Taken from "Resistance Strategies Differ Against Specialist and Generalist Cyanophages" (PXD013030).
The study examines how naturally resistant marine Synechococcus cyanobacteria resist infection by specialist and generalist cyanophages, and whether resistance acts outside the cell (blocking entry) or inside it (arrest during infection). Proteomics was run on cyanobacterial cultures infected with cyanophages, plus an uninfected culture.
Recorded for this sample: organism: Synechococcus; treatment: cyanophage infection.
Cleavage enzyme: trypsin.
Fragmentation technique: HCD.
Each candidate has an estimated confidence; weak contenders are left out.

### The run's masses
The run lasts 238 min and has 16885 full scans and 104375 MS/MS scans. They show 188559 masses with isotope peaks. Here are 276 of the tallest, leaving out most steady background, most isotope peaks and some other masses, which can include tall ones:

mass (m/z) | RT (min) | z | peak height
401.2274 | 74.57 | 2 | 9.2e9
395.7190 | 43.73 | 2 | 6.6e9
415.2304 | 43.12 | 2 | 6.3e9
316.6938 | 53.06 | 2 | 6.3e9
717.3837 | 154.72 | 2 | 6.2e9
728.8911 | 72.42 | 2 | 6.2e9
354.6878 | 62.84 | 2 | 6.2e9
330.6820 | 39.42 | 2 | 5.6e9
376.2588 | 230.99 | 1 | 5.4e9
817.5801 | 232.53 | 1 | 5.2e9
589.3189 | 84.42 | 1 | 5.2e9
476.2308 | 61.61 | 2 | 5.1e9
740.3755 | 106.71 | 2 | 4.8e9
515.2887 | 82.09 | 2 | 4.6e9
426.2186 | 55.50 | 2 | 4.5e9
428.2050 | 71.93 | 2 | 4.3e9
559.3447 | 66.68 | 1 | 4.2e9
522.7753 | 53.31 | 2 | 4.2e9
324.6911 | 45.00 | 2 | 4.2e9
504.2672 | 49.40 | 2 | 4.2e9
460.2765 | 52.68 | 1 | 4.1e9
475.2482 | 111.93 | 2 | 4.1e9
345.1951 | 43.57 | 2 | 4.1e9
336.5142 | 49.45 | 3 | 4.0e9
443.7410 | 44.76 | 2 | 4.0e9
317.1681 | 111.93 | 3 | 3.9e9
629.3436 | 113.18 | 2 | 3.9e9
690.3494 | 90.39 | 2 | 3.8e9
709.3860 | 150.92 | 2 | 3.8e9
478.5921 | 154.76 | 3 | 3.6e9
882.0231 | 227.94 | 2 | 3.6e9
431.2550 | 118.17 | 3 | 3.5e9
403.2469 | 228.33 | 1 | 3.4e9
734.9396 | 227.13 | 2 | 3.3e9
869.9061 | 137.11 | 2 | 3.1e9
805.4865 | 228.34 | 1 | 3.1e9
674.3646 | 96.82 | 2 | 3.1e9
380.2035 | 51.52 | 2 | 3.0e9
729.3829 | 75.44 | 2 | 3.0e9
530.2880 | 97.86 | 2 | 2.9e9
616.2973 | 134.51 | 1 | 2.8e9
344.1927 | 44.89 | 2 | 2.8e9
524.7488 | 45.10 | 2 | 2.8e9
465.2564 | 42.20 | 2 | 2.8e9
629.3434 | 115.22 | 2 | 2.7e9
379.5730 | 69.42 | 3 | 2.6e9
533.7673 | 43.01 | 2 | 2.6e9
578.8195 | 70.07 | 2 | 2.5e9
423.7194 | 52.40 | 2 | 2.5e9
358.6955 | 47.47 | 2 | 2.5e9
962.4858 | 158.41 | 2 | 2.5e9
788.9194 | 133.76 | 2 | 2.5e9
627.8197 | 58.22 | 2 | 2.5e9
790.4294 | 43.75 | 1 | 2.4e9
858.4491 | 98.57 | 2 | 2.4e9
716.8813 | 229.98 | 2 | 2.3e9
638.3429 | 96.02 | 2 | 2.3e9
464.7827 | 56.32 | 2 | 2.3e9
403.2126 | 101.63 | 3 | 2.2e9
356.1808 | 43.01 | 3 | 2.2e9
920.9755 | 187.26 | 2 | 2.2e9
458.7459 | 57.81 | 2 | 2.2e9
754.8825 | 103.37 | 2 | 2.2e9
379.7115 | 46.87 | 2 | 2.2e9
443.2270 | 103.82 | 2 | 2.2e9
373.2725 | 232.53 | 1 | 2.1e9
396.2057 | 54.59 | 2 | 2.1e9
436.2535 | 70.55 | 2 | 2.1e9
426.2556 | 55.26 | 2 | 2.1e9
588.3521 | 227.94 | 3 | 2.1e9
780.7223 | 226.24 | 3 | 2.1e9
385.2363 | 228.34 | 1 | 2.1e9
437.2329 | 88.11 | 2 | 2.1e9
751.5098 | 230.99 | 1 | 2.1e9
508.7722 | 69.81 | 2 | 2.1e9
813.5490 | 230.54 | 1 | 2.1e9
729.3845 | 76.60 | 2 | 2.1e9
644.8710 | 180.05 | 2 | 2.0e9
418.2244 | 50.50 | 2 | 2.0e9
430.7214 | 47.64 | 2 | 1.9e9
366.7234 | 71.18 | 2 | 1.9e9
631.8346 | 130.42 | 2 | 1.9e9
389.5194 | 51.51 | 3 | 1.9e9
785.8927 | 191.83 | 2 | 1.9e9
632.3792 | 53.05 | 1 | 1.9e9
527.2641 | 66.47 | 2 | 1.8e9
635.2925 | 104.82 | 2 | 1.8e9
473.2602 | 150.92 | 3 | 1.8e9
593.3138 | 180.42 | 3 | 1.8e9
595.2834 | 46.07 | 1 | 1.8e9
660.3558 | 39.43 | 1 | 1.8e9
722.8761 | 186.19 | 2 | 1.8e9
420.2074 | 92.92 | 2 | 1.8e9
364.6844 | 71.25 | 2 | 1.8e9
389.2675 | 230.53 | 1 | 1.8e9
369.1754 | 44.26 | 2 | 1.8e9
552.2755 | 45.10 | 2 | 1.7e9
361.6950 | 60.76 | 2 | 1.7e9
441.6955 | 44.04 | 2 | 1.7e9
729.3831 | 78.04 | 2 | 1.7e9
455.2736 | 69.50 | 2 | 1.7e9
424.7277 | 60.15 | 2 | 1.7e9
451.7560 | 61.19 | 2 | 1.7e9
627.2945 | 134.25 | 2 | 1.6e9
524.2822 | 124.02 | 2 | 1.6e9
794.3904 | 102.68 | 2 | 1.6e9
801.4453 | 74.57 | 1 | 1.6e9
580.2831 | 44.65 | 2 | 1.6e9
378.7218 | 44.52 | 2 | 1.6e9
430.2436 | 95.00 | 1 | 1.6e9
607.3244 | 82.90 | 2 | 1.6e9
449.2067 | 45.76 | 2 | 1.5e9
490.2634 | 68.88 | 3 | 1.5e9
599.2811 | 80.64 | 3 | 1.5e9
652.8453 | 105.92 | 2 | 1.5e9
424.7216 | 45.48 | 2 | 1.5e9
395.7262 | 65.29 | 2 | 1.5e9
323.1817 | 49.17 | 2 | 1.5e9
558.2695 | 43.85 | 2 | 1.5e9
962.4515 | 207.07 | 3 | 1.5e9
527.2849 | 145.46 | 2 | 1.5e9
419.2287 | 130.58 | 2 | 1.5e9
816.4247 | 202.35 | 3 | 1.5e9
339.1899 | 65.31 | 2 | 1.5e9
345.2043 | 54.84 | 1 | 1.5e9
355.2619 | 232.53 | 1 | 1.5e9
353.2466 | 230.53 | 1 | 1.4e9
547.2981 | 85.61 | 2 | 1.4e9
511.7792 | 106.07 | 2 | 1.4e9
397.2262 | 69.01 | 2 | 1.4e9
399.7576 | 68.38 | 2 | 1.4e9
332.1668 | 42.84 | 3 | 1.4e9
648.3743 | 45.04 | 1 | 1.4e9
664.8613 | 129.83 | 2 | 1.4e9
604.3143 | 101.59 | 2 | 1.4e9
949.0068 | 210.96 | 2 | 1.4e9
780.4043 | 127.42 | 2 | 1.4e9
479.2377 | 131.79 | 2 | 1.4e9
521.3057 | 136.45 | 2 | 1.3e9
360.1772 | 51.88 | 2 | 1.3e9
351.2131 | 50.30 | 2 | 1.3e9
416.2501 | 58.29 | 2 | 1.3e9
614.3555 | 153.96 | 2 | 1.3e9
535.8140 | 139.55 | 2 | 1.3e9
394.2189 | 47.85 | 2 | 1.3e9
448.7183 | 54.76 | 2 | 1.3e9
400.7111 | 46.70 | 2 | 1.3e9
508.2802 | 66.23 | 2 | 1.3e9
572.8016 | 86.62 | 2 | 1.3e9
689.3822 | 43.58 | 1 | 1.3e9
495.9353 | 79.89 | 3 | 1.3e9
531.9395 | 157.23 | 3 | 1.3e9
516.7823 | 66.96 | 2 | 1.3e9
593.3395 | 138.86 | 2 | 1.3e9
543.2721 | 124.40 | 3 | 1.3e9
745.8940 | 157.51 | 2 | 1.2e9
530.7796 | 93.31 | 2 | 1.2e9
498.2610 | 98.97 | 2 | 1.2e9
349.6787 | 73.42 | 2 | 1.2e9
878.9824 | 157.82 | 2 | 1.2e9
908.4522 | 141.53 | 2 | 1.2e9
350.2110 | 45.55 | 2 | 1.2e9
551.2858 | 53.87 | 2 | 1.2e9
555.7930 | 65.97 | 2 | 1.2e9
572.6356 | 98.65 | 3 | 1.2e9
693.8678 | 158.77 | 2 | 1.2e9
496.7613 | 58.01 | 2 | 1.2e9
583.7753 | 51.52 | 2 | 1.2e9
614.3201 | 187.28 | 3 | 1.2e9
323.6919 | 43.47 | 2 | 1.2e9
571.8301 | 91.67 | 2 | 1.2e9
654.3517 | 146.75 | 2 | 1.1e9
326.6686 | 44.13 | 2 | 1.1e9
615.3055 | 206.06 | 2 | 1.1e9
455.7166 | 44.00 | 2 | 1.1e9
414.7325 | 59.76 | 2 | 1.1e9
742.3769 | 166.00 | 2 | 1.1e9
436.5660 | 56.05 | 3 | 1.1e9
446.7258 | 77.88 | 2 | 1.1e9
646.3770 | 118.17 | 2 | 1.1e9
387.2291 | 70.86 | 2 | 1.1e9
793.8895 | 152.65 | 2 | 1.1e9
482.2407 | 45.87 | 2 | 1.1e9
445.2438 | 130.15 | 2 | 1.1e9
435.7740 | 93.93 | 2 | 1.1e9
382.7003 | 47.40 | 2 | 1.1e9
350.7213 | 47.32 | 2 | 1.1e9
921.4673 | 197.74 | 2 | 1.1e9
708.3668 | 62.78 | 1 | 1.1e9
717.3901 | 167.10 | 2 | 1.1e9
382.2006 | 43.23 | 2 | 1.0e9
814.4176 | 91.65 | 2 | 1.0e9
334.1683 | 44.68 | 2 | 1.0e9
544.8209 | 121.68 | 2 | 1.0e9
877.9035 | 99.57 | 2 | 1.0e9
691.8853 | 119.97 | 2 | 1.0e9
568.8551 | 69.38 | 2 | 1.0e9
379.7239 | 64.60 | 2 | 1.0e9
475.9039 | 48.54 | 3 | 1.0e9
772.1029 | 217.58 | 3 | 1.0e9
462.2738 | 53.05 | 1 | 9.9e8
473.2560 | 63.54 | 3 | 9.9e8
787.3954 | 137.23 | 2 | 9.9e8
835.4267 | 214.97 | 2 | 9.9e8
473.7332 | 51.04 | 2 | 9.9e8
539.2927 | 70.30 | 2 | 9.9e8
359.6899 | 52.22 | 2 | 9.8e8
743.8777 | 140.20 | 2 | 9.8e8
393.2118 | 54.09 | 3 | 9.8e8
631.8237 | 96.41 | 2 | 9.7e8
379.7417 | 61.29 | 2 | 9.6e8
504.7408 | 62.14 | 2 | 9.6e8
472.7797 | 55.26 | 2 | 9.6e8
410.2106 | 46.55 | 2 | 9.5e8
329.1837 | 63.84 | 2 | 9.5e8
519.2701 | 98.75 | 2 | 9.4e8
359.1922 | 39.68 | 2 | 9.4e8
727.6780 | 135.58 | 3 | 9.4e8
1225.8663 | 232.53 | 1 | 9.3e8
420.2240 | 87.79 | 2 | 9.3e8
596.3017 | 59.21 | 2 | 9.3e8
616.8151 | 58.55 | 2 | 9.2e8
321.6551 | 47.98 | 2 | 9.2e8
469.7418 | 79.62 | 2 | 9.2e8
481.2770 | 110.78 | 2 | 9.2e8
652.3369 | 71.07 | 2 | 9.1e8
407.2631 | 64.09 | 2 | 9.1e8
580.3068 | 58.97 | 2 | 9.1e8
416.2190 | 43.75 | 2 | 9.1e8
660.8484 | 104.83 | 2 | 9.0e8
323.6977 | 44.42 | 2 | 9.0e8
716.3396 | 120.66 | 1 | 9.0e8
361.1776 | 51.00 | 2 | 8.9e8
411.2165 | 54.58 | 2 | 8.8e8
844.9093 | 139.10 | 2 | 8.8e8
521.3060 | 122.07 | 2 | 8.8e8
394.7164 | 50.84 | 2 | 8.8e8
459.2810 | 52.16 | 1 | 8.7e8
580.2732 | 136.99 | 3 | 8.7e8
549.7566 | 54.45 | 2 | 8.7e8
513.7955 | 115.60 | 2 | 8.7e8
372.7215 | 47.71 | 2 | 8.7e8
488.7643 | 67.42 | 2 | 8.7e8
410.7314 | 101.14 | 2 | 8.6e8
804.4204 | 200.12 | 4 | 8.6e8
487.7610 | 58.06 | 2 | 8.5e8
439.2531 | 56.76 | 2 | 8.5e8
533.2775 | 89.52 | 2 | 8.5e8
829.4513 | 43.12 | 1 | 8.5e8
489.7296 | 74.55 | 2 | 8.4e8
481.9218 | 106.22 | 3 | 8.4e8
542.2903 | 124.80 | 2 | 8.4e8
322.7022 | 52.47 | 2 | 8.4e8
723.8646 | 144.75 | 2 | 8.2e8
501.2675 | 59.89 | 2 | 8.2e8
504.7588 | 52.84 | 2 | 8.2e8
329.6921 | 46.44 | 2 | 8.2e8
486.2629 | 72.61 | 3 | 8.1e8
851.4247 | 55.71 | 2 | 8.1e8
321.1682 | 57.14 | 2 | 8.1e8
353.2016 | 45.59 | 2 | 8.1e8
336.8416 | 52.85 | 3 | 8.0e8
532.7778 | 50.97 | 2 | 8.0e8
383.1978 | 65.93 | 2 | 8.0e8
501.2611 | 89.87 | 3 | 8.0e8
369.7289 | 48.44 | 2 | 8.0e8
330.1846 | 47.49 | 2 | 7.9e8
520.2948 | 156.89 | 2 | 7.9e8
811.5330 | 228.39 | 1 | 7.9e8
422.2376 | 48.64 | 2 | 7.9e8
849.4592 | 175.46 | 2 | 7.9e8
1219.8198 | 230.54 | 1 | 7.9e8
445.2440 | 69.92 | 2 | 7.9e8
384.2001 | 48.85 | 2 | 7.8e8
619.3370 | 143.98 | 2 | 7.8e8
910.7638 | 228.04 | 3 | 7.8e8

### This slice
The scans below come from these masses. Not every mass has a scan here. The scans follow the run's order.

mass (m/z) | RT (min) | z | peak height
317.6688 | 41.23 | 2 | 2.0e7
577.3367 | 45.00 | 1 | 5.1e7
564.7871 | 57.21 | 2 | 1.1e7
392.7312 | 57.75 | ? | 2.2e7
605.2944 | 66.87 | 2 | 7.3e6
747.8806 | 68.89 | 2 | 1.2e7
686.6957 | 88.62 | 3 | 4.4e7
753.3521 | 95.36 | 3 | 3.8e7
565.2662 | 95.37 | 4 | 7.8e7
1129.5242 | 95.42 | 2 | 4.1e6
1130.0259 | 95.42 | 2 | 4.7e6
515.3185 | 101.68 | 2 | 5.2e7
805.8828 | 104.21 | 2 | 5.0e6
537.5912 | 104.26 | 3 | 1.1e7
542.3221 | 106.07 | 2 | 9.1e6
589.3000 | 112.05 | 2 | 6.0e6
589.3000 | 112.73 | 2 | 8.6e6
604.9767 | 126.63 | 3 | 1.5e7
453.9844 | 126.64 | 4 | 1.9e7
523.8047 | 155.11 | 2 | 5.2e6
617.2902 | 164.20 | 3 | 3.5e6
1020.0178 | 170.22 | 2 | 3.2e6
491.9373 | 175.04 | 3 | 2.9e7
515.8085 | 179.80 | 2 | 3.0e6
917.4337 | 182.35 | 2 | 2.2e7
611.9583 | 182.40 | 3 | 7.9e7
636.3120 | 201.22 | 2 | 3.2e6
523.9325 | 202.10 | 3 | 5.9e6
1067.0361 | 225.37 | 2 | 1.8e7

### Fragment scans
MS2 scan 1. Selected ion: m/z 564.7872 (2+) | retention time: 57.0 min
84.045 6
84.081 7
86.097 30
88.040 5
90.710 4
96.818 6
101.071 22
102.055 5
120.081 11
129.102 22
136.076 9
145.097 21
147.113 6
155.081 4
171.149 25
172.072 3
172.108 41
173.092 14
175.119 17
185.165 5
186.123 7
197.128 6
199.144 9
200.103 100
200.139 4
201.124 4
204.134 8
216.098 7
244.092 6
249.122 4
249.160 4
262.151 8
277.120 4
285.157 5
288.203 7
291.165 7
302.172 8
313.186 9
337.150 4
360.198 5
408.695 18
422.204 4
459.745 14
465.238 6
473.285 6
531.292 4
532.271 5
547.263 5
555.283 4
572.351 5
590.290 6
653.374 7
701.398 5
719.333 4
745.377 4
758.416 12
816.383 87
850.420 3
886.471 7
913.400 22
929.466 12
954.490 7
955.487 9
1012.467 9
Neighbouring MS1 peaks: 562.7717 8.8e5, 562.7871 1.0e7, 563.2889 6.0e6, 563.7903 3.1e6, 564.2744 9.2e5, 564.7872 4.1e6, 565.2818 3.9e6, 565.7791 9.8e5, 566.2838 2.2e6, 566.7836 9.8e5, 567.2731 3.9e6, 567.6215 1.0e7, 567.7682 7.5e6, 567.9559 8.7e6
Assignment: [+57.0215]-AAIPEQAESR (tentative)
Ions assigned: 84.045 = Imm-E-H2O; 86.097 = Imm-L/I; 101.071 = a1; 102.055 = Imm-E; 172.108 = a2; 175.119 = y1; 200.103 = b2; 262.151 = y2; 313.186 = b3; 408.695 = y7++; 465.238 = y8++; 590.290 = y5; 719.333 = y6; 816.383 = y7; 929.466 = y8

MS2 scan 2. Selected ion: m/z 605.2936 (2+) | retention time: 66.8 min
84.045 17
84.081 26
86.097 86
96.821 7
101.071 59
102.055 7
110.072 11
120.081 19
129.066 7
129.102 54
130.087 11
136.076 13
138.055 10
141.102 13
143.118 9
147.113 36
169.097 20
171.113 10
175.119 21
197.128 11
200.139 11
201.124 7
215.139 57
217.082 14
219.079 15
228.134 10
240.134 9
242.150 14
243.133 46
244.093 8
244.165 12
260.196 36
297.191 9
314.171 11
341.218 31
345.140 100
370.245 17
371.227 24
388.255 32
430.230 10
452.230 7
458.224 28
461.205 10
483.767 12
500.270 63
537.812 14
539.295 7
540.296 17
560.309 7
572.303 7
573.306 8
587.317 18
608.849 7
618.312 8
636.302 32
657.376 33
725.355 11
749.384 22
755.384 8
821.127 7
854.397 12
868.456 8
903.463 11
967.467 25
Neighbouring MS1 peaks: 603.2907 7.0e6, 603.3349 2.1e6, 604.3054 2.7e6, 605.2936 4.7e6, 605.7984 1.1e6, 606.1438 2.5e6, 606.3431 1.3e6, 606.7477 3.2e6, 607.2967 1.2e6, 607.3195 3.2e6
Assignment: IEAM[+15.9949]IGSM[+15.9949]TPK (firm)
Ions assigned: 84.045 = Imm-E-H2O; 84.081 = Imm-K-NH3; 86.097 = Imm-L/I; 102.055 = Imm-E; 129.102 = y1-H2O; 130.087 = y1-NH3; 147.113 = y1; 215.139 = a2; 243.133 = b2; 244.165 = y2; 314.171 = b3; 461.205 = b4; 572.303 = y6-CH4SO; 636.302 = y6; 749.384 = y7; 903.463 = y9-CH4SO

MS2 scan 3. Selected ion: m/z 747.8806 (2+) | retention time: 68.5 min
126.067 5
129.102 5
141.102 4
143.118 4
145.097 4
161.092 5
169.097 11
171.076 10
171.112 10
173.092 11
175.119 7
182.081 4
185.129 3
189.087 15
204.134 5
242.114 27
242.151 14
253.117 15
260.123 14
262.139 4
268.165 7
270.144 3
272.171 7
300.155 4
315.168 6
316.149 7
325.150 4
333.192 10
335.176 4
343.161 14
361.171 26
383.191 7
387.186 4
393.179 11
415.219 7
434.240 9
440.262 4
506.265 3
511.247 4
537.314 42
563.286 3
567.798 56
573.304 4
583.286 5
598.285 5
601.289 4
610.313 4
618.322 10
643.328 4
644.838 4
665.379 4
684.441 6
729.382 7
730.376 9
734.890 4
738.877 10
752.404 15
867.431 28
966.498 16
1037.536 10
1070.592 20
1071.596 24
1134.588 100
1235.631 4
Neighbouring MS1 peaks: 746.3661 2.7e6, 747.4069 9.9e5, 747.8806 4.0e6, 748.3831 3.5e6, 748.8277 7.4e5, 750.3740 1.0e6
Assignment: STATPAVDSQPPAPR (firm)
Ions assigned: 141.102 = int PA-CO; 143.118 = int AV-CO; 145.097 = int TA-CO; 161.092 = a2; 169.097 = int PA; 171.076 = b2-H2O; 171.112 = int AV; 173.092 = int TA; 175.119 = y1; 189.087 = b2; 242.114 = b3-H2O; 260.123 = b3; 268.165 = int PAV; 270.144 = int ATP; 272.171 = y2; 343.161 = b4-H2O; 361.171 = b4; 383.191 = int PAVD; 440.262 = y4; 511.247 = b6-H2O; 537.314 = y5; 567.798 = y11++; 598.285 = int PAVDSQ; 610.313 = b7-H2O; 618.322 = y12++; 644.838 = y13-H2O++; 738.877 = precursor-H2O++; 752.404 = y7; 867.431 = y8; 966.498 = y9; 1037.536 = y10; 1134.588 = y11; 1235.631 = y12

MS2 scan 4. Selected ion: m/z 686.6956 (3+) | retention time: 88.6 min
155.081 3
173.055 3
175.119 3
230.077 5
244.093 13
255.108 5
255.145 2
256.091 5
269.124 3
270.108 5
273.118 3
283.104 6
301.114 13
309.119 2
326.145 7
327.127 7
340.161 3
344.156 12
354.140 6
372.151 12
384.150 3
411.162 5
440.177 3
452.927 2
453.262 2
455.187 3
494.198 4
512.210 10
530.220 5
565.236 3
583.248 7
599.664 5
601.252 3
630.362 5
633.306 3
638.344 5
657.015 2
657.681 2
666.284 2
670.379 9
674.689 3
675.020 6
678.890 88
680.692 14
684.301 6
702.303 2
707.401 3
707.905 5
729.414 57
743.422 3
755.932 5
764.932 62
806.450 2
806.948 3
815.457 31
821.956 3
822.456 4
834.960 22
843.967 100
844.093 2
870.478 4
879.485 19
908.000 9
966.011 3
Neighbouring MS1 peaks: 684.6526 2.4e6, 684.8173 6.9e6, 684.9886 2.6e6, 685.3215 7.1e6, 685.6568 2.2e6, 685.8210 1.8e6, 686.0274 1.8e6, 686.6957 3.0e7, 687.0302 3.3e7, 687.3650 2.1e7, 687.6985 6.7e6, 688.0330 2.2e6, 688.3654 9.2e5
Assignment: AGDGAGTATPPVARPTPPTAPR (good)
Ions assigned: 173.055 = int GD; 175.119 = y1; 230.077 = int GDG; 244.093 = b3; 255.145 = y2-NH3; 273.118 = a4; 283.104 = b4-H2O; 301.114 = b4; 344.156 = a5; 354.140 = b5-H2O; 372.151 = b5; 411.162 = b6-H2O; 512.210 = b7-H2O; 530.220 = b7; 583.248 = b8-H2O; 601.252 = b8; 630.362 = y12++; 670.379 = y13-NH3++; 678.890 = y13++; 680.692 = precursor-H2O+++; 702.303 = b9; 729.414 = y14++; 755.932 = y15-H2O++; 764.932 = y15++; 806.450 = y16-H2O++; 806.948 = y16-NH3++; 815.457 = y16++; 834.960 = y17-H2O++; 843.967 = y17++; 870.478 = y18-H2O++; 879.485 = y18++; 908.000 = y19++

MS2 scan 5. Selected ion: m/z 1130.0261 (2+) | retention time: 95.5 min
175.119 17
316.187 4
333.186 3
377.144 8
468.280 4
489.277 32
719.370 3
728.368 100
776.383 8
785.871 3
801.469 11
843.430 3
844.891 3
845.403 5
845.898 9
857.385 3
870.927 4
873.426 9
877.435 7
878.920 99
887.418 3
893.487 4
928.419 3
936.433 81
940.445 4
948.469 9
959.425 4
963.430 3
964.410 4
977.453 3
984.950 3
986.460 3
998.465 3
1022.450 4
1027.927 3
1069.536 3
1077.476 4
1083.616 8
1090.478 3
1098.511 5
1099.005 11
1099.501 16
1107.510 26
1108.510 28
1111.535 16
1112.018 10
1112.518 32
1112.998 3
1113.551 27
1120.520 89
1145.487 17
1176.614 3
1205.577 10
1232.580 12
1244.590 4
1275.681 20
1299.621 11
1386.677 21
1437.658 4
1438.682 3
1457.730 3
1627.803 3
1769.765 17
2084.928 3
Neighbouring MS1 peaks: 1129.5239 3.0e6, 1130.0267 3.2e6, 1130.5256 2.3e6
Assignment: ITGDDWDRGEHVTGTEGVSAR as its M+1 isotope (firm)
Ions assigned: 175.119 = y1; 333.186 = y3; 489.277 = y5; 719.370 = y7; 728.368 = y14++; 776.383 = y8; 785.871 = y15++; 877.435 = y9; 878.920 = y16++; 936.433 = y17++; 959.425 = b8; 963.430 = b18++; 984.950 = y18-H2O++; 1022.450 = y19++; 1113.551 = y11; 1120.520 = precursor-H2O++; 1145.487 = b10; 1299.621 = y13; 1438.682 = y14-NH3; 1769.765 = b16

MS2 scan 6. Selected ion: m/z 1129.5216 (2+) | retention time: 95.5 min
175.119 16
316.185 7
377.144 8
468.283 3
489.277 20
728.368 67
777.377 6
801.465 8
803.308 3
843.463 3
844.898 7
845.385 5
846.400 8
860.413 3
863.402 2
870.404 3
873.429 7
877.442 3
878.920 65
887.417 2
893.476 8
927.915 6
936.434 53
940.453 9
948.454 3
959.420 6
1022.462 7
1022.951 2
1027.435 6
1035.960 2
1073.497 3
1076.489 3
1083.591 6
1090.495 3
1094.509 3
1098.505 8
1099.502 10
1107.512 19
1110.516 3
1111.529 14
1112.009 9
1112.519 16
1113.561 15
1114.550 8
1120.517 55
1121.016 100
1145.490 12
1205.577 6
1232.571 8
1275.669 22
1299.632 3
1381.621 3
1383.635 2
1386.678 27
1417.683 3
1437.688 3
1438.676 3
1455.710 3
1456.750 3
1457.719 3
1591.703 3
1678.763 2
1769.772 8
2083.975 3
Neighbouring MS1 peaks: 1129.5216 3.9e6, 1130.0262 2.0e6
Assignment: ITGDDWDRGEHVTGTEGVSAR (good)
Ions assigned: 175.119 = y1; 489.277 = y5; 728.368 = y14++; 777.377 = y15-NH3++; 860.413 = y9-NH3; 870.404 = y16-NH3++; 877.442 = y9; 878.920 = y16++; 927.915 = y17-NH3++; 936.434 = y17++; 959.420 = b8; 1022.462 = y19++; 1113.561 = y11; 1120.517 = precursor-H2O++; 1121.016 = precursor-NH3++; 1145.490 = b10; 1299.632 = y13; 1381.621 = b12; 1769.772 = b16

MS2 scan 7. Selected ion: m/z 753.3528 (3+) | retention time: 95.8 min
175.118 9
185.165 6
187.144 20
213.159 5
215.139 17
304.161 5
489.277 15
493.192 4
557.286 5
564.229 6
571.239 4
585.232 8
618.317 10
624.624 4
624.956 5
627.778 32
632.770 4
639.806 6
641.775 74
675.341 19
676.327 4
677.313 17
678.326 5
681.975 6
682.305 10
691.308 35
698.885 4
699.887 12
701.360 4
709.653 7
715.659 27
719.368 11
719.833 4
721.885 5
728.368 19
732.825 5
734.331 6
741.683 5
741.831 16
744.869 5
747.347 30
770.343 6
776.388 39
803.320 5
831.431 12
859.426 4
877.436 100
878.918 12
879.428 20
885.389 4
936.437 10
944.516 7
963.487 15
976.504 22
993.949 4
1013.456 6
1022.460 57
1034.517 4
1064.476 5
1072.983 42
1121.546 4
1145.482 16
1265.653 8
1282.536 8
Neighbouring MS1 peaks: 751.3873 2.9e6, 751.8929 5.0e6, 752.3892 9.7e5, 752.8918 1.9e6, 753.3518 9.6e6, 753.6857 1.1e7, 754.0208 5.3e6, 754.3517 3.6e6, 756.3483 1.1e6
Same neutral mass as scan 6, at another charge and at about the same time. Shared peaks include that scan's b10, y1, y5, y9, y14++, y16++, y17++ and y19++.
Assignment: ITGDDWDRGEHVTGTEGVSAR (firm)
Ions assigned: 175.118 = y1; 187.144 = a2; 215.139 = b2; 489.277 = y5; 557.286 = y11++; 618.317 = y6; 632.770 = b11-H2O++; 641.775 = b11++; 681.975 = y19+++; 682.305 = b12-H2O++; 691.308 = b12++; 701.360 = y7-H2O; 715.659 = y20+++; 719.368 = y7; 728.368 = y14++; 732.825 = b13-H2O++; 741.831 = b13++; 747.347 = precursor-H2O+++; 770.343 = b14++; 776.388 = y8; 803.320 = b7; 859.426 = y9-H2O; 877.436 = y9; 878.918 = y16++; 885.389 = b16++; 936.437 = y17++; 976.504 = y10; 993.949 = y18++; 1013.456 = y19-H2O++; 1022.460 = y19++; 1064.476 = y20-NH3++; 1072.983 = y20++; 1145.482 = b10; 1282.536 = b11

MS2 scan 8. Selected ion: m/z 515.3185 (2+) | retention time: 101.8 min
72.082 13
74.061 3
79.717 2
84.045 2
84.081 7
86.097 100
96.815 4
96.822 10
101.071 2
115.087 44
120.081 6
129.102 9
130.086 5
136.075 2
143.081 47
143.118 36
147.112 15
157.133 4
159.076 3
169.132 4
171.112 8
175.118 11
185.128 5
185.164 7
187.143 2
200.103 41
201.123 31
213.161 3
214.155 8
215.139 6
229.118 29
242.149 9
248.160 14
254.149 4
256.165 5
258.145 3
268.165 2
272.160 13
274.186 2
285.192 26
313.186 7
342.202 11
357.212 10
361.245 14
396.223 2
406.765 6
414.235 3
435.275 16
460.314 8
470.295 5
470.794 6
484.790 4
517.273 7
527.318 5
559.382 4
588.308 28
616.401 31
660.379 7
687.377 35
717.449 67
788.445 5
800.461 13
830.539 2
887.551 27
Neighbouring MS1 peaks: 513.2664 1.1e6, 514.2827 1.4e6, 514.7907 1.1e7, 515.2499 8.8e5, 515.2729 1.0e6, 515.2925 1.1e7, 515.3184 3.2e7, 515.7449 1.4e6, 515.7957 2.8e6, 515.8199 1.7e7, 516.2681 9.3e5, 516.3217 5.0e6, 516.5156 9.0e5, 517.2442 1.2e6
Assignment: AAGLTGVVITK (firm)
Ions assigned: 72.082 = Imm-V; 74.061 = Imm-T; 84.081 = Imm-K-NH3; 86.097 = Imm-L/I; 115.087 = a2; 129.102 = y1-H2O; 130.086 = y1-NH3; 143.081 = b2; 143.118 = int GL-CO; 147.112 = y1; 159.076 = int TG; 171.112 = int GL; 185.164 = int VI-CO; 187.143 = int LT-CO; 200.103 = b3; 213.161 = int VI; 215.139 = int LT; 242.149 = int AGL; 248.160 = y2; 254.149 = int GLT-H2O; 256.165 = int GVV; 258.145 = int TGV; 272.160 = int GLT; 285.192 = a4; 313.186 = b4; 357.212 = int TGVV; 361.245 = y3; 396.223 = b5-H2O; 406.765 = y8-H2O++; 414.235 = b5; 435.275 = y9-H2O++; 460.314 = y4; 470.794 = y10-H2O++; 559.382 = y5; 616.401 = y6; 717.449 = y7; 830.539 = y8; 887.551 = y9

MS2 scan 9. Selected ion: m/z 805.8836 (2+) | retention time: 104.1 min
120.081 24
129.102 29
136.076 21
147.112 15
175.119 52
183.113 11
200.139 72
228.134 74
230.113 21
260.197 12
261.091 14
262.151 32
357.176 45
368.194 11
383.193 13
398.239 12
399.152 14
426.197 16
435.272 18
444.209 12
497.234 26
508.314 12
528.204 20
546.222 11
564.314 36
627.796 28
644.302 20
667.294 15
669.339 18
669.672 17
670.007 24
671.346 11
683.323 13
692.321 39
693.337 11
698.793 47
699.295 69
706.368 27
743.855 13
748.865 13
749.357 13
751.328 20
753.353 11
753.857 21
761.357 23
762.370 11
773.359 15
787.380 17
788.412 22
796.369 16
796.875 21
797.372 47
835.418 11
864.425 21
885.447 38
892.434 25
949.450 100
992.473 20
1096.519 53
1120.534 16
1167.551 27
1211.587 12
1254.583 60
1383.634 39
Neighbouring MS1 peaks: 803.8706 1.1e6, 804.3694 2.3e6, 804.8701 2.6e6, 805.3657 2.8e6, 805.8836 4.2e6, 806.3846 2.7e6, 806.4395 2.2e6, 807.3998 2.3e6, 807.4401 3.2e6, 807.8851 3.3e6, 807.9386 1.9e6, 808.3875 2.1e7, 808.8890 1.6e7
Assignment: NLESAFGGESMANRK (firm)
Ions assigned: 120.081 = Imm-F; 129.102 = y1-H2O; 147.112 = y1; 200.139 = a2; 228.134 = b2; 357.176 = b3; 426.197 = b4-H2O; 444.209 = b4; 497.234 = b5-H2O; 627.796 = y12++; 644.302 = b6-H2O; 683.323 = y13-H2O++; 692.321 = y13++; 706.368 = y6; 748.865 = y14++; 796.875 = precursor-H2O++; 797.372 = precursor-NH3++; 835.418 = y7; 892.434 = y8; 949.450 = y9; 1096.519 = y10; 1167.551 = y11; 1254.583 = y12; 1383.634 = y13

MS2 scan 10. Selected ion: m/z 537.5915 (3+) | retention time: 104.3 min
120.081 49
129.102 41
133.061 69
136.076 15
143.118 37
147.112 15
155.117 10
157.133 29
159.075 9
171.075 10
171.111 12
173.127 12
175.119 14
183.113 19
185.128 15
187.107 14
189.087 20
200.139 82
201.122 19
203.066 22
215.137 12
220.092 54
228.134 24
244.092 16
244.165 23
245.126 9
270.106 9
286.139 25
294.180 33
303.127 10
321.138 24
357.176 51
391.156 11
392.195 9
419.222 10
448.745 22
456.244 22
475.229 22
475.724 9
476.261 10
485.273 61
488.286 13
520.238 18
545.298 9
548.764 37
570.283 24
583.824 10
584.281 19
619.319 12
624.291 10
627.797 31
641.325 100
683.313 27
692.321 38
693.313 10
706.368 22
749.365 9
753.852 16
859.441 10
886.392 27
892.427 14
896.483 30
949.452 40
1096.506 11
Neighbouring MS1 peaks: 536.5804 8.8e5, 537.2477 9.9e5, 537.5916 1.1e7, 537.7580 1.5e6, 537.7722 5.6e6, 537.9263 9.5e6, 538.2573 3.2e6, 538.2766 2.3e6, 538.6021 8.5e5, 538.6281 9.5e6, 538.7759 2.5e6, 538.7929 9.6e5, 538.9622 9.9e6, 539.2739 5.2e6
The same neutral mass as scan 9, in a different charge state and at about the same time. Shared peaks include that scan's b2, b3, y1, y6, y8, y9, y12++ and y13++.
Assignment: NLESAFGGESMANRK (firm)
Ions assigned: 120.081 = Imm-F; 129.102 = y1-H2O; 147.112 = y1; 200.139 = a2; 228.134 = b2; 244.092 = int GGE; 357.176 = b3; 475.229 = y9++; 548.764 = y10++; 584.281 = y11++; 627.797 = y12++; 683.313 = y13-H2O++; 692.321 = y13++; 706.368 = y6; 892.427 = y8; 949.452 = y9

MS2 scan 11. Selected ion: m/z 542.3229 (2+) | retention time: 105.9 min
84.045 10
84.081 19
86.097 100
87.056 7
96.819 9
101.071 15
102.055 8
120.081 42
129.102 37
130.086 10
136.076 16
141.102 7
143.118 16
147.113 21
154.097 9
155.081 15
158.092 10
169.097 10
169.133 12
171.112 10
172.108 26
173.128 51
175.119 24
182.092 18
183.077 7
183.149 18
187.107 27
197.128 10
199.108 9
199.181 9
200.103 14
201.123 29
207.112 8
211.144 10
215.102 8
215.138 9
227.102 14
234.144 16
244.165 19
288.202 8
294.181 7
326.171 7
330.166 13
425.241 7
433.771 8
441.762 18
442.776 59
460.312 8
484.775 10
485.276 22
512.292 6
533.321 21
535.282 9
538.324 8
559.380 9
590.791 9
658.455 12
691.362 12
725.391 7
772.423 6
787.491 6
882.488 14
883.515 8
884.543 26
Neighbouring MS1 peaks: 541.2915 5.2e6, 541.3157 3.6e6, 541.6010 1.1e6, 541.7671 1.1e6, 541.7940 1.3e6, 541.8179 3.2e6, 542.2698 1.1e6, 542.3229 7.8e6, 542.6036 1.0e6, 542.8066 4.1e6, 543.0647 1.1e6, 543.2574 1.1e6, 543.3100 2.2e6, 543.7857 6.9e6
Assignment: QAPEVVLISK (firm)
Ions assigned: 84.045 = Imm-E-H2O; 84.081 = Imm-K-NH3; 86.097 = Imm-L/I; 101.071 = a1; 102.055 = Imm-E; 129.102 = y1-H2O; 130.086 = y1-NH3; 147.113 = y1; 172.108 = a2; 182.092 = b2-H2O; 183.077 = b2-NH3; 200.103 = b2; 234.144 = y2; 326.171 = int PEV; 425.241 = int PEVV; 433.771 = y8-H2O++; 442.776 = y8++; 460.312 = y4; 533.321 = precursor-H2O++; 538.324 = int PEVVL; 559.380 = y5; 658.455 = y6; 787.491 = y7; 884.543 = y8

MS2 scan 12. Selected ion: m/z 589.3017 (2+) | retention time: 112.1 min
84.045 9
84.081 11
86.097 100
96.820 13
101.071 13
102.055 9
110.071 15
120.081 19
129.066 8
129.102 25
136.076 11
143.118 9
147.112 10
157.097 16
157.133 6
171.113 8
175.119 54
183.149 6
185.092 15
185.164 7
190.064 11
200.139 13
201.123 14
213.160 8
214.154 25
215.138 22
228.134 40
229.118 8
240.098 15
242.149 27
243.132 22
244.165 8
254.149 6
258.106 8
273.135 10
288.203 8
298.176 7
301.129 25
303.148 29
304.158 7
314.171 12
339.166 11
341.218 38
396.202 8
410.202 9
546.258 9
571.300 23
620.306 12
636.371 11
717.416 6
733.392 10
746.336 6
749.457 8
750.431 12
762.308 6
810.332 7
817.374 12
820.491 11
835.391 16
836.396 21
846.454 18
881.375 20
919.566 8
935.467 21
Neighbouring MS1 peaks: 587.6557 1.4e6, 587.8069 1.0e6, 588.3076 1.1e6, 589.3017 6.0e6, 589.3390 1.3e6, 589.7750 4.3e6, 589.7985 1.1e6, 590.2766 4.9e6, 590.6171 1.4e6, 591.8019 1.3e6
Relative to scan 2, this peptide measures about 31.98 Da lighter. Recurring here: scan 2's b2, b3, y1 and y2.
Assignment: IEAMIGSMTPK (firm)
Ions assigned: 84.045 = Imm-E-H2O; 84.081 = Imm-K-NH3; 86.097 = Imm-L/I; 102.055 = Imm-E; 129.102 = y1-H2O; 147.112 = y1; 215.138 = a2; 243.132 = b2; 244.165 = y2; 314.171 = b3; 546.258 = y5-NH3; 620.306 = y6; 733.392 = y7; 935.467 = y9

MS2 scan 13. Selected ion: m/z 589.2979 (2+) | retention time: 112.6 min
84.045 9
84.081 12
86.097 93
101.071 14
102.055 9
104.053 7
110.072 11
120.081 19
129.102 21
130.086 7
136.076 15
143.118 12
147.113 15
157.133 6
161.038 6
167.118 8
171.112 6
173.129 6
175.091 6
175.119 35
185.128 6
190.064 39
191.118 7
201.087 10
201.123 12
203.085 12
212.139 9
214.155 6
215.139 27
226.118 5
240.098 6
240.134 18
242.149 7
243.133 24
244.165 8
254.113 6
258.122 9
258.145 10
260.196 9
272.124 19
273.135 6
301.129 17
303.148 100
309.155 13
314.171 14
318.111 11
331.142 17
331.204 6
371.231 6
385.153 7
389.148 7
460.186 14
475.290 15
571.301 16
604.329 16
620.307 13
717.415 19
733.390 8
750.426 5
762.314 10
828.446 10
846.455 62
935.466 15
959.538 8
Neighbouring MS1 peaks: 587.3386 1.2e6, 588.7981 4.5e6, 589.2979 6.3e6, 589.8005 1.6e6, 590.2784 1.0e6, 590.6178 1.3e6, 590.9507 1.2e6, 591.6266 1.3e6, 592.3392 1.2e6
Same precursor as scan 12. Recurring here: that scan's b2, b3, y1, y2, y6, y7 and y9.
Assignment: IEAMIGSMTPK (good)
Ions assigned: 84.045 = Imm-E-H2O; 84.081 = Imm-K-NH3; 86.097 = Imm-L/I; 102.055 = Imm-E; 104.053 = Imm-M; 129.102 = y1-H2O; 130.086 = y1-NH3; 147.113 = y1; 215.139 = a2; 240.134 = int IGS-H2O; 243.133 = b2; 244.165 = y2; 258.145 = int IGS; 314.171 = b3; 620.307 = y6; 733.390 = y7; 935.466 = y9

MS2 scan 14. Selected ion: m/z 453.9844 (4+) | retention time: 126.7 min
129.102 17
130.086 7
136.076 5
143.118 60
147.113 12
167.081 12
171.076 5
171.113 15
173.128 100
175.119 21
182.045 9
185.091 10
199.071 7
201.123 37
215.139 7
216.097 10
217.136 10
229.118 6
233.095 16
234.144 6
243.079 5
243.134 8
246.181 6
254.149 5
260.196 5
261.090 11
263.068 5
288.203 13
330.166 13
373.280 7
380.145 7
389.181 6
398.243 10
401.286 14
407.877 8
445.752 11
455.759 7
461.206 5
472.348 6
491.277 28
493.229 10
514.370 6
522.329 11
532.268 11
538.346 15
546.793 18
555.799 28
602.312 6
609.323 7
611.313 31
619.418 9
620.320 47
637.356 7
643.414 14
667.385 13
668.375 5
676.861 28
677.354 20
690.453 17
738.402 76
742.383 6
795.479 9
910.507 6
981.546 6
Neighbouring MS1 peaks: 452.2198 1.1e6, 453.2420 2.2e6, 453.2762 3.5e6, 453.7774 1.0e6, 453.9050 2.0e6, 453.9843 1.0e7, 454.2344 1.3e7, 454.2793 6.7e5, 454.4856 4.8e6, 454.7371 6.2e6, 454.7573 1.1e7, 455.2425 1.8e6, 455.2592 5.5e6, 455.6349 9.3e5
Assignment: TVEMIEEADKEHLIR (firm)
Ions assigned: 173.128 = a2; 175.119 = y1; 201.123 = b2; 215.139 = int IE-CO; 229.118 = int VE; 233.095 = int EM-CO; 243.079 = int EM-H2O; 243.134 = int IE; 261.090 = int EM; 288.203 = y2; 330.166 = b3; 398.243 = y6++; 401.286 = y3; 455.759 = y7++; 461.206 = b4; 491.277 = y8++; 538.346 = y4; 546.793 = y9-H2O++; 555.799 = y9++; 611.313 = y10-H2O++; 620.320 = y10++; 667.385 = y5; 676.861 = y11++; 742.383 = y12++; 795.479 = y6; 910.507 = y7; 981.546 = y8

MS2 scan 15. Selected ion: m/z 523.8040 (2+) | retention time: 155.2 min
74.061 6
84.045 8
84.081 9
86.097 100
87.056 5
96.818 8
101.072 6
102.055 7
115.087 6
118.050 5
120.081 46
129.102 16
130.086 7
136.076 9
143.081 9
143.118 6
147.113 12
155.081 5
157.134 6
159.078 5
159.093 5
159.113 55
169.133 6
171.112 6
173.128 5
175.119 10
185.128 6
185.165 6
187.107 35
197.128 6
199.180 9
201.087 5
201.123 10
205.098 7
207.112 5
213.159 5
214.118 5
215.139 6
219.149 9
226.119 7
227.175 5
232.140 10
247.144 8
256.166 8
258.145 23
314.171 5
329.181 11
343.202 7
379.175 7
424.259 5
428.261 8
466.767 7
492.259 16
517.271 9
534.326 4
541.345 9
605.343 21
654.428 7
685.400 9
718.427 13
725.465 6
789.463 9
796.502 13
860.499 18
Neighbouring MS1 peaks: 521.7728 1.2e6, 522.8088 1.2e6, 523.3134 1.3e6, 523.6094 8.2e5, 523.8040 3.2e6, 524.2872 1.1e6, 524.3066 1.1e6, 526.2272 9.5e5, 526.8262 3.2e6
Assignment: SVAALLLM[+15.9949]GR (firm)
Ions assigned: 86.097 = Imm-L/I; 115.087 = int AA-CO; 143.081 = int AA; 143.118 = int VA-CO; 157.134 = int AL-CO; 159.113 = a2; 171.112 = int VA; 175.119 = y1; 185.128 = int AL; 187.107 = b2; 199.180 = int LL-CO; 227.175 = int LL; 232.140 = y2; 256.166 = int AAL; 258.145 = b3; 329.181 = b4; 379.175 = y3; 424.259 = b5-H2O; 428.261 = y4-CH4SO; 492.259 = y4; 541.345 = y5-CH4SO; 605.343 = y5; 654.428 = y6-CH4SO; 718.427 = y6; 725.465 = y7-CH4SO; 789.463 = y7; 796.502 = y8-CH4SO; 860.499 = y8

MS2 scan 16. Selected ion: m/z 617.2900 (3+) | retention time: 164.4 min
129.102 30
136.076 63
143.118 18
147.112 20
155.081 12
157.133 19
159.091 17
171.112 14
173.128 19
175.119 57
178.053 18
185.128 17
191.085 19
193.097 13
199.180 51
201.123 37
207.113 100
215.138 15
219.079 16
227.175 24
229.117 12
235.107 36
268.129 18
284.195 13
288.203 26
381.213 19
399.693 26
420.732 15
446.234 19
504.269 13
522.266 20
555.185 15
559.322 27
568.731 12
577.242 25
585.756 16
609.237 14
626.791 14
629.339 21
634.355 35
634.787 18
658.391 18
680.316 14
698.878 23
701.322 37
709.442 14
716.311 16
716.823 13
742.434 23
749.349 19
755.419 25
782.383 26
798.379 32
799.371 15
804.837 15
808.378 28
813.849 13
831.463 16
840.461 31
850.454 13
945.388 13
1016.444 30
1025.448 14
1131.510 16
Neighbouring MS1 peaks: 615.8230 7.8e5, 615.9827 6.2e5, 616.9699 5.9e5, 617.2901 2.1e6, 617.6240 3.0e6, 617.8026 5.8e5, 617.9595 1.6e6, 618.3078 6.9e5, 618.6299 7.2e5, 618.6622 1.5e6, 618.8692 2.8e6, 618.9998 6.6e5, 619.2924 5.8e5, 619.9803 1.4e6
Assignment: SFIAYHDFAP[+15.9949]YFAER (tentative)
Ions assigned: 136.076 = Imm-Y; 175.119 = y1; 207.113 = a2; 235.107 = b2; 399.693 = y6++; 522.266 = y4; 634.787 = y10++; 716.311 = y11++; 798.379 = y6; 799.371 = y13-H2O++; 808.378 = y13++; 1131.510 = y9

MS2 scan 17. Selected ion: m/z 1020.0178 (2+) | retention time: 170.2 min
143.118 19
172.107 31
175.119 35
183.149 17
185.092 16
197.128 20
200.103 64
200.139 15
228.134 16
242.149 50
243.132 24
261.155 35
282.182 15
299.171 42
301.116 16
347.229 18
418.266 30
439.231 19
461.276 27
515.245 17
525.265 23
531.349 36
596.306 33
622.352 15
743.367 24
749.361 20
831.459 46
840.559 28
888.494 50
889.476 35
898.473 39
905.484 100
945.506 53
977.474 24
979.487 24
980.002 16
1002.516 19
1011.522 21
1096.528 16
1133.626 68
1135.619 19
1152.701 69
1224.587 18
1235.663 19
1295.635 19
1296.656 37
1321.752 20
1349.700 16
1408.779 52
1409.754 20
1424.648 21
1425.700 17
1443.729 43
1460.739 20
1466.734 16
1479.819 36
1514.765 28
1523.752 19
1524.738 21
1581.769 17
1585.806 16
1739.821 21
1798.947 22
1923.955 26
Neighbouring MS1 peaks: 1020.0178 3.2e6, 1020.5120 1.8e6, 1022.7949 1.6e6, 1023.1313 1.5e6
Assignment: GGEPIAAFYLDPYSRPASK (good)
Ions assigned: 282.182 = int PIA; 525.265 = b6; 596.306 = b7; 743.367 = b8; 889.476 = y16-H2O++; 898.473 = y16++; 905.484 = y8; 1296.656 = y11; 1425.700 = y12-H2O; 1443.729 = y12; 1514.765 = y13; 1585.806 = y14

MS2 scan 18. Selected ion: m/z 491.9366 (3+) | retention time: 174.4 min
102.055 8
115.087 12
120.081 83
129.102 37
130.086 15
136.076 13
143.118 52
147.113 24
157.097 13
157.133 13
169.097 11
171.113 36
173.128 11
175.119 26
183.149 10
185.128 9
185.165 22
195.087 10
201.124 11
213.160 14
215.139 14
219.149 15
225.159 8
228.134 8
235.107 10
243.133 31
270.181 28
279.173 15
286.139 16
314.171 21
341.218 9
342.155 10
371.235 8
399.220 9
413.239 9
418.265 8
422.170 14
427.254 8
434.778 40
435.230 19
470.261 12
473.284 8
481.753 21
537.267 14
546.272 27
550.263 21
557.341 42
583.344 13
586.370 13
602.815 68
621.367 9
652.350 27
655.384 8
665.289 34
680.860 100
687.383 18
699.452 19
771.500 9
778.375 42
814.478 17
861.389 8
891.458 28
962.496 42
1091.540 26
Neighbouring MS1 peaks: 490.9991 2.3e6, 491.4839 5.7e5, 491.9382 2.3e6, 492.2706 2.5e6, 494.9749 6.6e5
Assignment: IGVLEALIDKC[+57.0215]DK (firm)
Ions assigned: 102.055 = Imm-E; 129.102 = y1-H2O; 130.086 = y1-NH3; 143.118 = a2; 147.113 = y1; 157.097 = int GV; 157.133 = int AL-CO; 171.113 = b2; 185.128 = int AL; 185.165 = int VL-CO; 213.160 = int VL; 215.139 = int LE-CO; 243.133 = int LE; 270.181 = b3; 314.171 = int LEA; 399.220 = int GVLE; 413.239 = int VLEA; 422.170 = y3; 427.254 = int LEAL; 481.753 = y8++; 537.267 = y9-H2O++; 546.272 = y9++; 550.263 = y4; 583.344 = b6; 602.815 = y10++; 652.350 = y11++; 665.289 = y5; 680.860 = y12++; 778.375 = y6; 891.458 = y7; 962.496 = y8; 1091.540 = y9

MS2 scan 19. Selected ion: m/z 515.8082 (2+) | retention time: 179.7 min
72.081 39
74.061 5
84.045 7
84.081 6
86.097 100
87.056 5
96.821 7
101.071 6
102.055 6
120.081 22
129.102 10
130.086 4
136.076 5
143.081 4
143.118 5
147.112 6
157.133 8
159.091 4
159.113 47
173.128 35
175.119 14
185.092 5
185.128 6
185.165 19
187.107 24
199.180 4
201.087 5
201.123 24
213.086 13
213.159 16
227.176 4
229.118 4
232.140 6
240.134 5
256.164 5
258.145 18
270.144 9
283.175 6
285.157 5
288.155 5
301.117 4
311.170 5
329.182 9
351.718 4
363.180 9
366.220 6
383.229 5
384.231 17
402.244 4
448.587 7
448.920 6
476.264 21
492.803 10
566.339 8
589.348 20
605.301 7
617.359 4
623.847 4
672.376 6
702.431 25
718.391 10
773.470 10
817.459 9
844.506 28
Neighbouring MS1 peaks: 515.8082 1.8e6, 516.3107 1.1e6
Against scan 15, this peptide measures about 15.99 Da lighter. Recurring here: scan 15's b2, b3, b4, y1 and y2. Shifted by that mass: scan 15's y3 to 363.180, y4 to 476.264, y5 to 589.348, y6 to 702.431, y7 to 773.470.
Assignment: SVAALLLMGR (firm)
Ions assigned: 72.081 = Imm-V; 86.097 = Imm-L/I; 143.081 = int AA; 157.133 = int AL-CO; 159.113 = a2; 175.119 = y1; 185.128 = int AL; 187.107 = b2; 199.180 = int LL-CO; 227.176 = int LL; 232.140 = y2; 240.134 = b3-H2O; 256.164 = int AAL; 258.145 = b3; 311.170 = b4-H2O; 329.182 = b4; 351.718 = y6++; 363.180 = y3; 476.264 = y4; 589.348 = y5; 702.431 = y6; 773.470 = y7; 844.506 = y8

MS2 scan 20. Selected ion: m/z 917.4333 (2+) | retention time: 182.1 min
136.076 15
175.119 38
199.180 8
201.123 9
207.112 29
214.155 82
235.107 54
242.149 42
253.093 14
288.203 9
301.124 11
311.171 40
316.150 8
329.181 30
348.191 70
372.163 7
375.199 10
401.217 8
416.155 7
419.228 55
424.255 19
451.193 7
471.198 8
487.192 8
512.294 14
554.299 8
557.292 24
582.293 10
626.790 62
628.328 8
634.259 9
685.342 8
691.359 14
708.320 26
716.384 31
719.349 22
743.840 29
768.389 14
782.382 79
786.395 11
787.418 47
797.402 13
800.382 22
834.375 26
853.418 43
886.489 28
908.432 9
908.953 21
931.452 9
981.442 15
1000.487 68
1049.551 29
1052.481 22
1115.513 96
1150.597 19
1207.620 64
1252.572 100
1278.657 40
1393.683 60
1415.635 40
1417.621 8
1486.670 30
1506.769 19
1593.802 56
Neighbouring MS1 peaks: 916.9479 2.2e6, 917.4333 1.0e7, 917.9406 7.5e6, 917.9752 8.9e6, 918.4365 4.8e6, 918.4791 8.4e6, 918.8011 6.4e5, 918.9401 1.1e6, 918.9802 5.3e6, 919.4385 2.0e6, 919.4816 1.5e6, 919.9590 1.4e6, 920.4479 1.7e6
Assignment: SFIAYHDFAPYFAER (firm)
Ions assigned: 136.076 = Imm-Y; 175.119 = y1; 207.112 = a2; 235.107 = b2; 253.093 = int HD; 348.191 = b3; 372.163 = int AYH; 375.199 = y3; 401.217 = b4-H2O; 416.155 = int YHD; 419.228 = b4; 471.198 = int HDFA; 487.192 = int AYHD; 554.299 = a5; 582.293 = b5; 626.790 = y10++; 691.359 = a6; 708.320 = y11++; 719.349 = b6; 743.840 = y12++; 782.382 = y6; 800.382 = y13++; 834.375 = b7; 853.418 = y7; 908.432 = precursor-H2O++; 981.442 = b8; 1000.487 = y8; 1052.481 = b9; 1115.513 = y9; 1252.572 = y10; 1415.635 = y11; 1486.670 = y12

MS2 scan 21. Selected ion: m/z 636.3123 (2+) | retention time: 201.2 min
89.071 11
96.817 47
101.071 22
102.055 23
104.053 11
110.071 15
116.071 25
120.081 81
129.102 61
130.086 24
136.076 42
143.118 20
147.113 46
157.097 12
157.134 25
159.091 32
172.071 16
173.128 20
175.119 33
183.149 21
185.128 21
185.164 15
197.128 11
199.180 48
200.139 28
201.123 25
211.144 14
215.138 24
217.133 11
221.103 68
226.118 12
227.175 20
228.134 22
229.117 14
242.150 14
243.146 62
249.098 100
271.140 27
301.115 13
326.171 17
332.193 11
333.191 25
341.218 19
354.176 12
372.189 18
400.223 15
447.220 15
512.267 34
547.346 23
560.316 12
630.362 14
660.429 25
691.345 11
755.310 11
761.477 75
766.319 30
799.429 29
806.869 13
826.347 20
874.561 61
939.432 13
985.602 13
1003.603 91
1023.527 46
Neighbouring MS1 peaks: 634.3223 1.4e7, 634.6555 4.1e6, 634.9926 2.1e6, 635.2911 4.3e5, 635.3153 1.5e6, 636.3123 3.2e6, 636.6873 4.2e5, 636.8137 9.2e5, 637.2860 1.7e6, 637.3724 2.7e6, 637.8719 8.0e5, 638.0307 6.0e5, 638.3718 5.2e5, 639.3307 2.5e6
Assignment: [-17.0265]-QHPFDFALWK (firm)
Ions assigned: 101.071 = Imm-Q; 110.071 = Imm-H; 120.081 = Imm-F; 129.102 = y1-H2O; 130.086 = y1-NH3; 147.113 = y1; 159.091 = Imm-W; 221.103 = a2; 249.098 = b2; 332.193 = int FAL; 333.191 = y2; 447.220 = int DFAL; 512.267 = y8++; 691.345 = int PFDFAL; 755.310 = b6; 826.347 = b7; 939.432 = b8; 1023.527 = y8

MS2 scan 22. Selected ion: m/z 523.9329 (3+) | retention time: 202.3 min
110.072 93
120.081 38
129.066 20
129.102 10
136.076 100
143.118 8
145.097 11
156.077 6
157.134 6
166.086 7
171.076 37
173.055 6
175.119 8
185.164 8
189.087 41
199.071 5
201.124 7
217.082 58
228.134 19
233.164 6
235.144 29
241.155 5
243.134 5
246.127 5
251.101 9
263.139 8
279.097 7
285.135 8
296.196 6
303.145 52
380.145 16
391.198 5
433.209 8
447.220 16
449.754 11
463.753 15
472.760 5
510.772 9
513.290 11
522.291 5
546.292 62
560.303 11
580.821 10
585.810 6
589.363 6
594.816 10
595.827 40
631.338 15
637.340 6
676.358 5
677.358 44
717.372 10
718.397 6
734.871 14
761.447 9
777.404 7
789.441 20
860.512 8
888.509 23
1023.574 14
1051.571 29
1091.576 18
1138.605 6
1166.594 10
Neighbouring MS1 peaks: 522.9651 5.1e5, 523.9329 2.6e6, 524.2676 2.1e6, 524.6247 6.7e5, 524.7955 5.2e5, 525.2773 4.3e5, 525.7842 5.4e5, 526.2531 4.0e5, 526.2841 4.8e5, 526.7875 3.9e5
Assignment: TDYVAFRPFGIHF (firm)
Ions assigned: 110.072 = Imm-H; 120.081 = Imm-F; 136.076 = Imm-Y; 166.086 = y1; 189.087 = a2; 199.071 = b2-H2O; 217.082 = b2; 235.144 = int YV-CO; 251.101 = int DY-CO; 263.139 = int YV; 279.097 = int DY; 285.135 = y2-H2O; 303.145 = y2; 380.145 = b3; 510.772 = y8++; 546.292 = y9++; 595.827 = y10++; 677.358 = y11++; 717.372 = y6; 734.871 = y12++; 1091.576 = y9

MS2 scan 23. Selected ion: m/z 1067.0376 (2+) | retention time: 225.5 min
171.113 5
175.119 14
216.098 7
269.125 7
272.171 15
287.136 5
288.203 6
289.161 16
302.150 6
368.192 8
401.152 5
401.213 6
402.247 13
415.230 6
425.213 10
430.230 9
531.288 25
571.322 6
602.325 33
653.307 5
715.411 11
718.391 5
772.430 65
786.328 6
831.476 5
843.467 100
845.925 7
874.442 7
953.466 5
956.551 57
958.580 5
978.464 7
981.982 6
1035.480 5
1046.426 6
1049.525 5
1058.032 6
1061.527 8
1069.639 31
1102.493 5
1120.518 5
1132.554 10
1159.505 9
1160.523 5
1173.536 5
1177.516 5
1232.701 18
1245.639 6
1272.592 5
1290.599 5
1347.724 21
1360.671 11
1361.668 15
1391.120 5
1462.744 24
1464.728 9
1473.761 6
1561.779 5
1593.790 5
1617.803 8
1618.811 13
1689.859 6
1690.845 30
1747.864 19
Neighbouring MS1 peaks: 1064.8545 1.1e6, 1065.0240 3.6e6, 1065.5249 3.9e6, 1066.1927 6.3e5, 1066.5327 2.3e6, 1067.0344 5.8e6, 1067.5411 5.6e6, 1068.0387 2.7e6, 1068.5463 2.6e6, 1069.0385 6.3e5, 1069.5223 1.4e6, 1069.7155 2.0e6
Assignment: VAGGTGPMDDYLIAGLAEINR (firm)
Ions assigned: 171.113 = b2; 175.119 = y1; 216.098 = int GGT; 287.136 = int AGGT; 289.161 = y2; 368.192 = b5-H2O; 402.247 = y3; 425.213 = b6-H2O; 531.288 = y4; 602.325 = y5; 653.307 = b8-H2O; 715.411 = y6; 772.430 = y7; 843.467 = y8; 845.925 = y15++; 874.442 = y16++; 953.466 = y18++; 956.551 = y9; 981.982 = y19++; 1046.426 = b11-H2O; 1058.032 = precursor-H2O++; 1069.639 = y10; 1159.505 = b12-H2O; 1177.516 = b12; 1232.701 = y11; 1272.592 = b13-H2O; 1290.599 = b13; 1347.724 = y12; 1462.744 = y13; 1593.790 = y14; 1690.845 = y15; 1747.864 = y16

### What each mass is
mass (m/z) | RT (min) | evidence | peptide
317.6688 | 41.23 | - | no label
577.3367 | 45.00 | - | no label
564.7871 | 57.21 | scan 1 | [+57.0215]-AAIPEQAESR (uncertain)
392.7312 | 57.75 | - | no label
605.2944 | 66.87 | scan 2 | IEAM[+15.9949]IGSM[+15.9949]TPK
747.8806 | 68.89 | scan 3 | STATPAVDSQPPAPR
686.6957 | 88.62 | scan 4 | AGDGAGTATPPVARPTPPTAPR
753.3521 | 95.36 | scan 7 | ITGDDWDRGEHVTGTEGVSAR
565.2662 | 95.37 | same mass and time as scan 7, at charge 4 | ITGDDWDRGEHVTGTEGVSAR
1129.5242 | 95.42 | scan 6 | ITGDDWDRGEHVTGTEGVSAR
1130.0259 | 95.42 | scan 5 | ITGDDWDRGEHVTGTEGVSAR as its M+1 isotope
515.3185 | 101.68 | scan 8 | AAGLTGVVITK
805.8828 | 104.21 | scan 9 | NLESAFGGESMANRK
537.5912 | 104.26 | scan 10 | NLESAFGGESMANRK
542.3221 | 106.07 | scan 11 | QAPEVVLISK
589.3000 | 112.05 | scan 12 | IEAMIGSMTPK
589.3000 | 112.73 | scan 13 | IEAMIGSMTPK
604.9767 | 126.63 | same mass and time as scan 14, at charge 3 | TVEMIEEADKEHLIR
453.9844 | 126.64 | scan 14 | TVEMIEEADKEHLIR
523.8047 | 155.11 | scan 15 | SVAALLLM[+15.9949]GR
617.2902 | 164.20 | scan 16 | SFIAYHDFAP[+15.9949]YFAER (only a guess)
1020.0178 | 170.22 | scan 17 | GGEPIAAFYLDPYSRPASK
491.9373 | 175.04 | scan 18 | IGVLEALIDKC[+57.0215]DK
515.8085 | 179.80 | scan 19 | SVAALLLMGR
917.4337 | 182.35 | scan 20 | SFIAYHDFAPYFAER
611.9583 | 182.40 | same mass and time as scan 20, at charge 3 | SFIAYHDFAPYFAER
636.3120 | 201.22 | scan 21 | [-17.0265]-QHPFDFALWK
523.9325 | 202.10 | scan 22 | TDYVAFRPFGIHF
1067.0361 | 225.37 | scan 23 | VAGGTGPMDDYLIAGLAEINR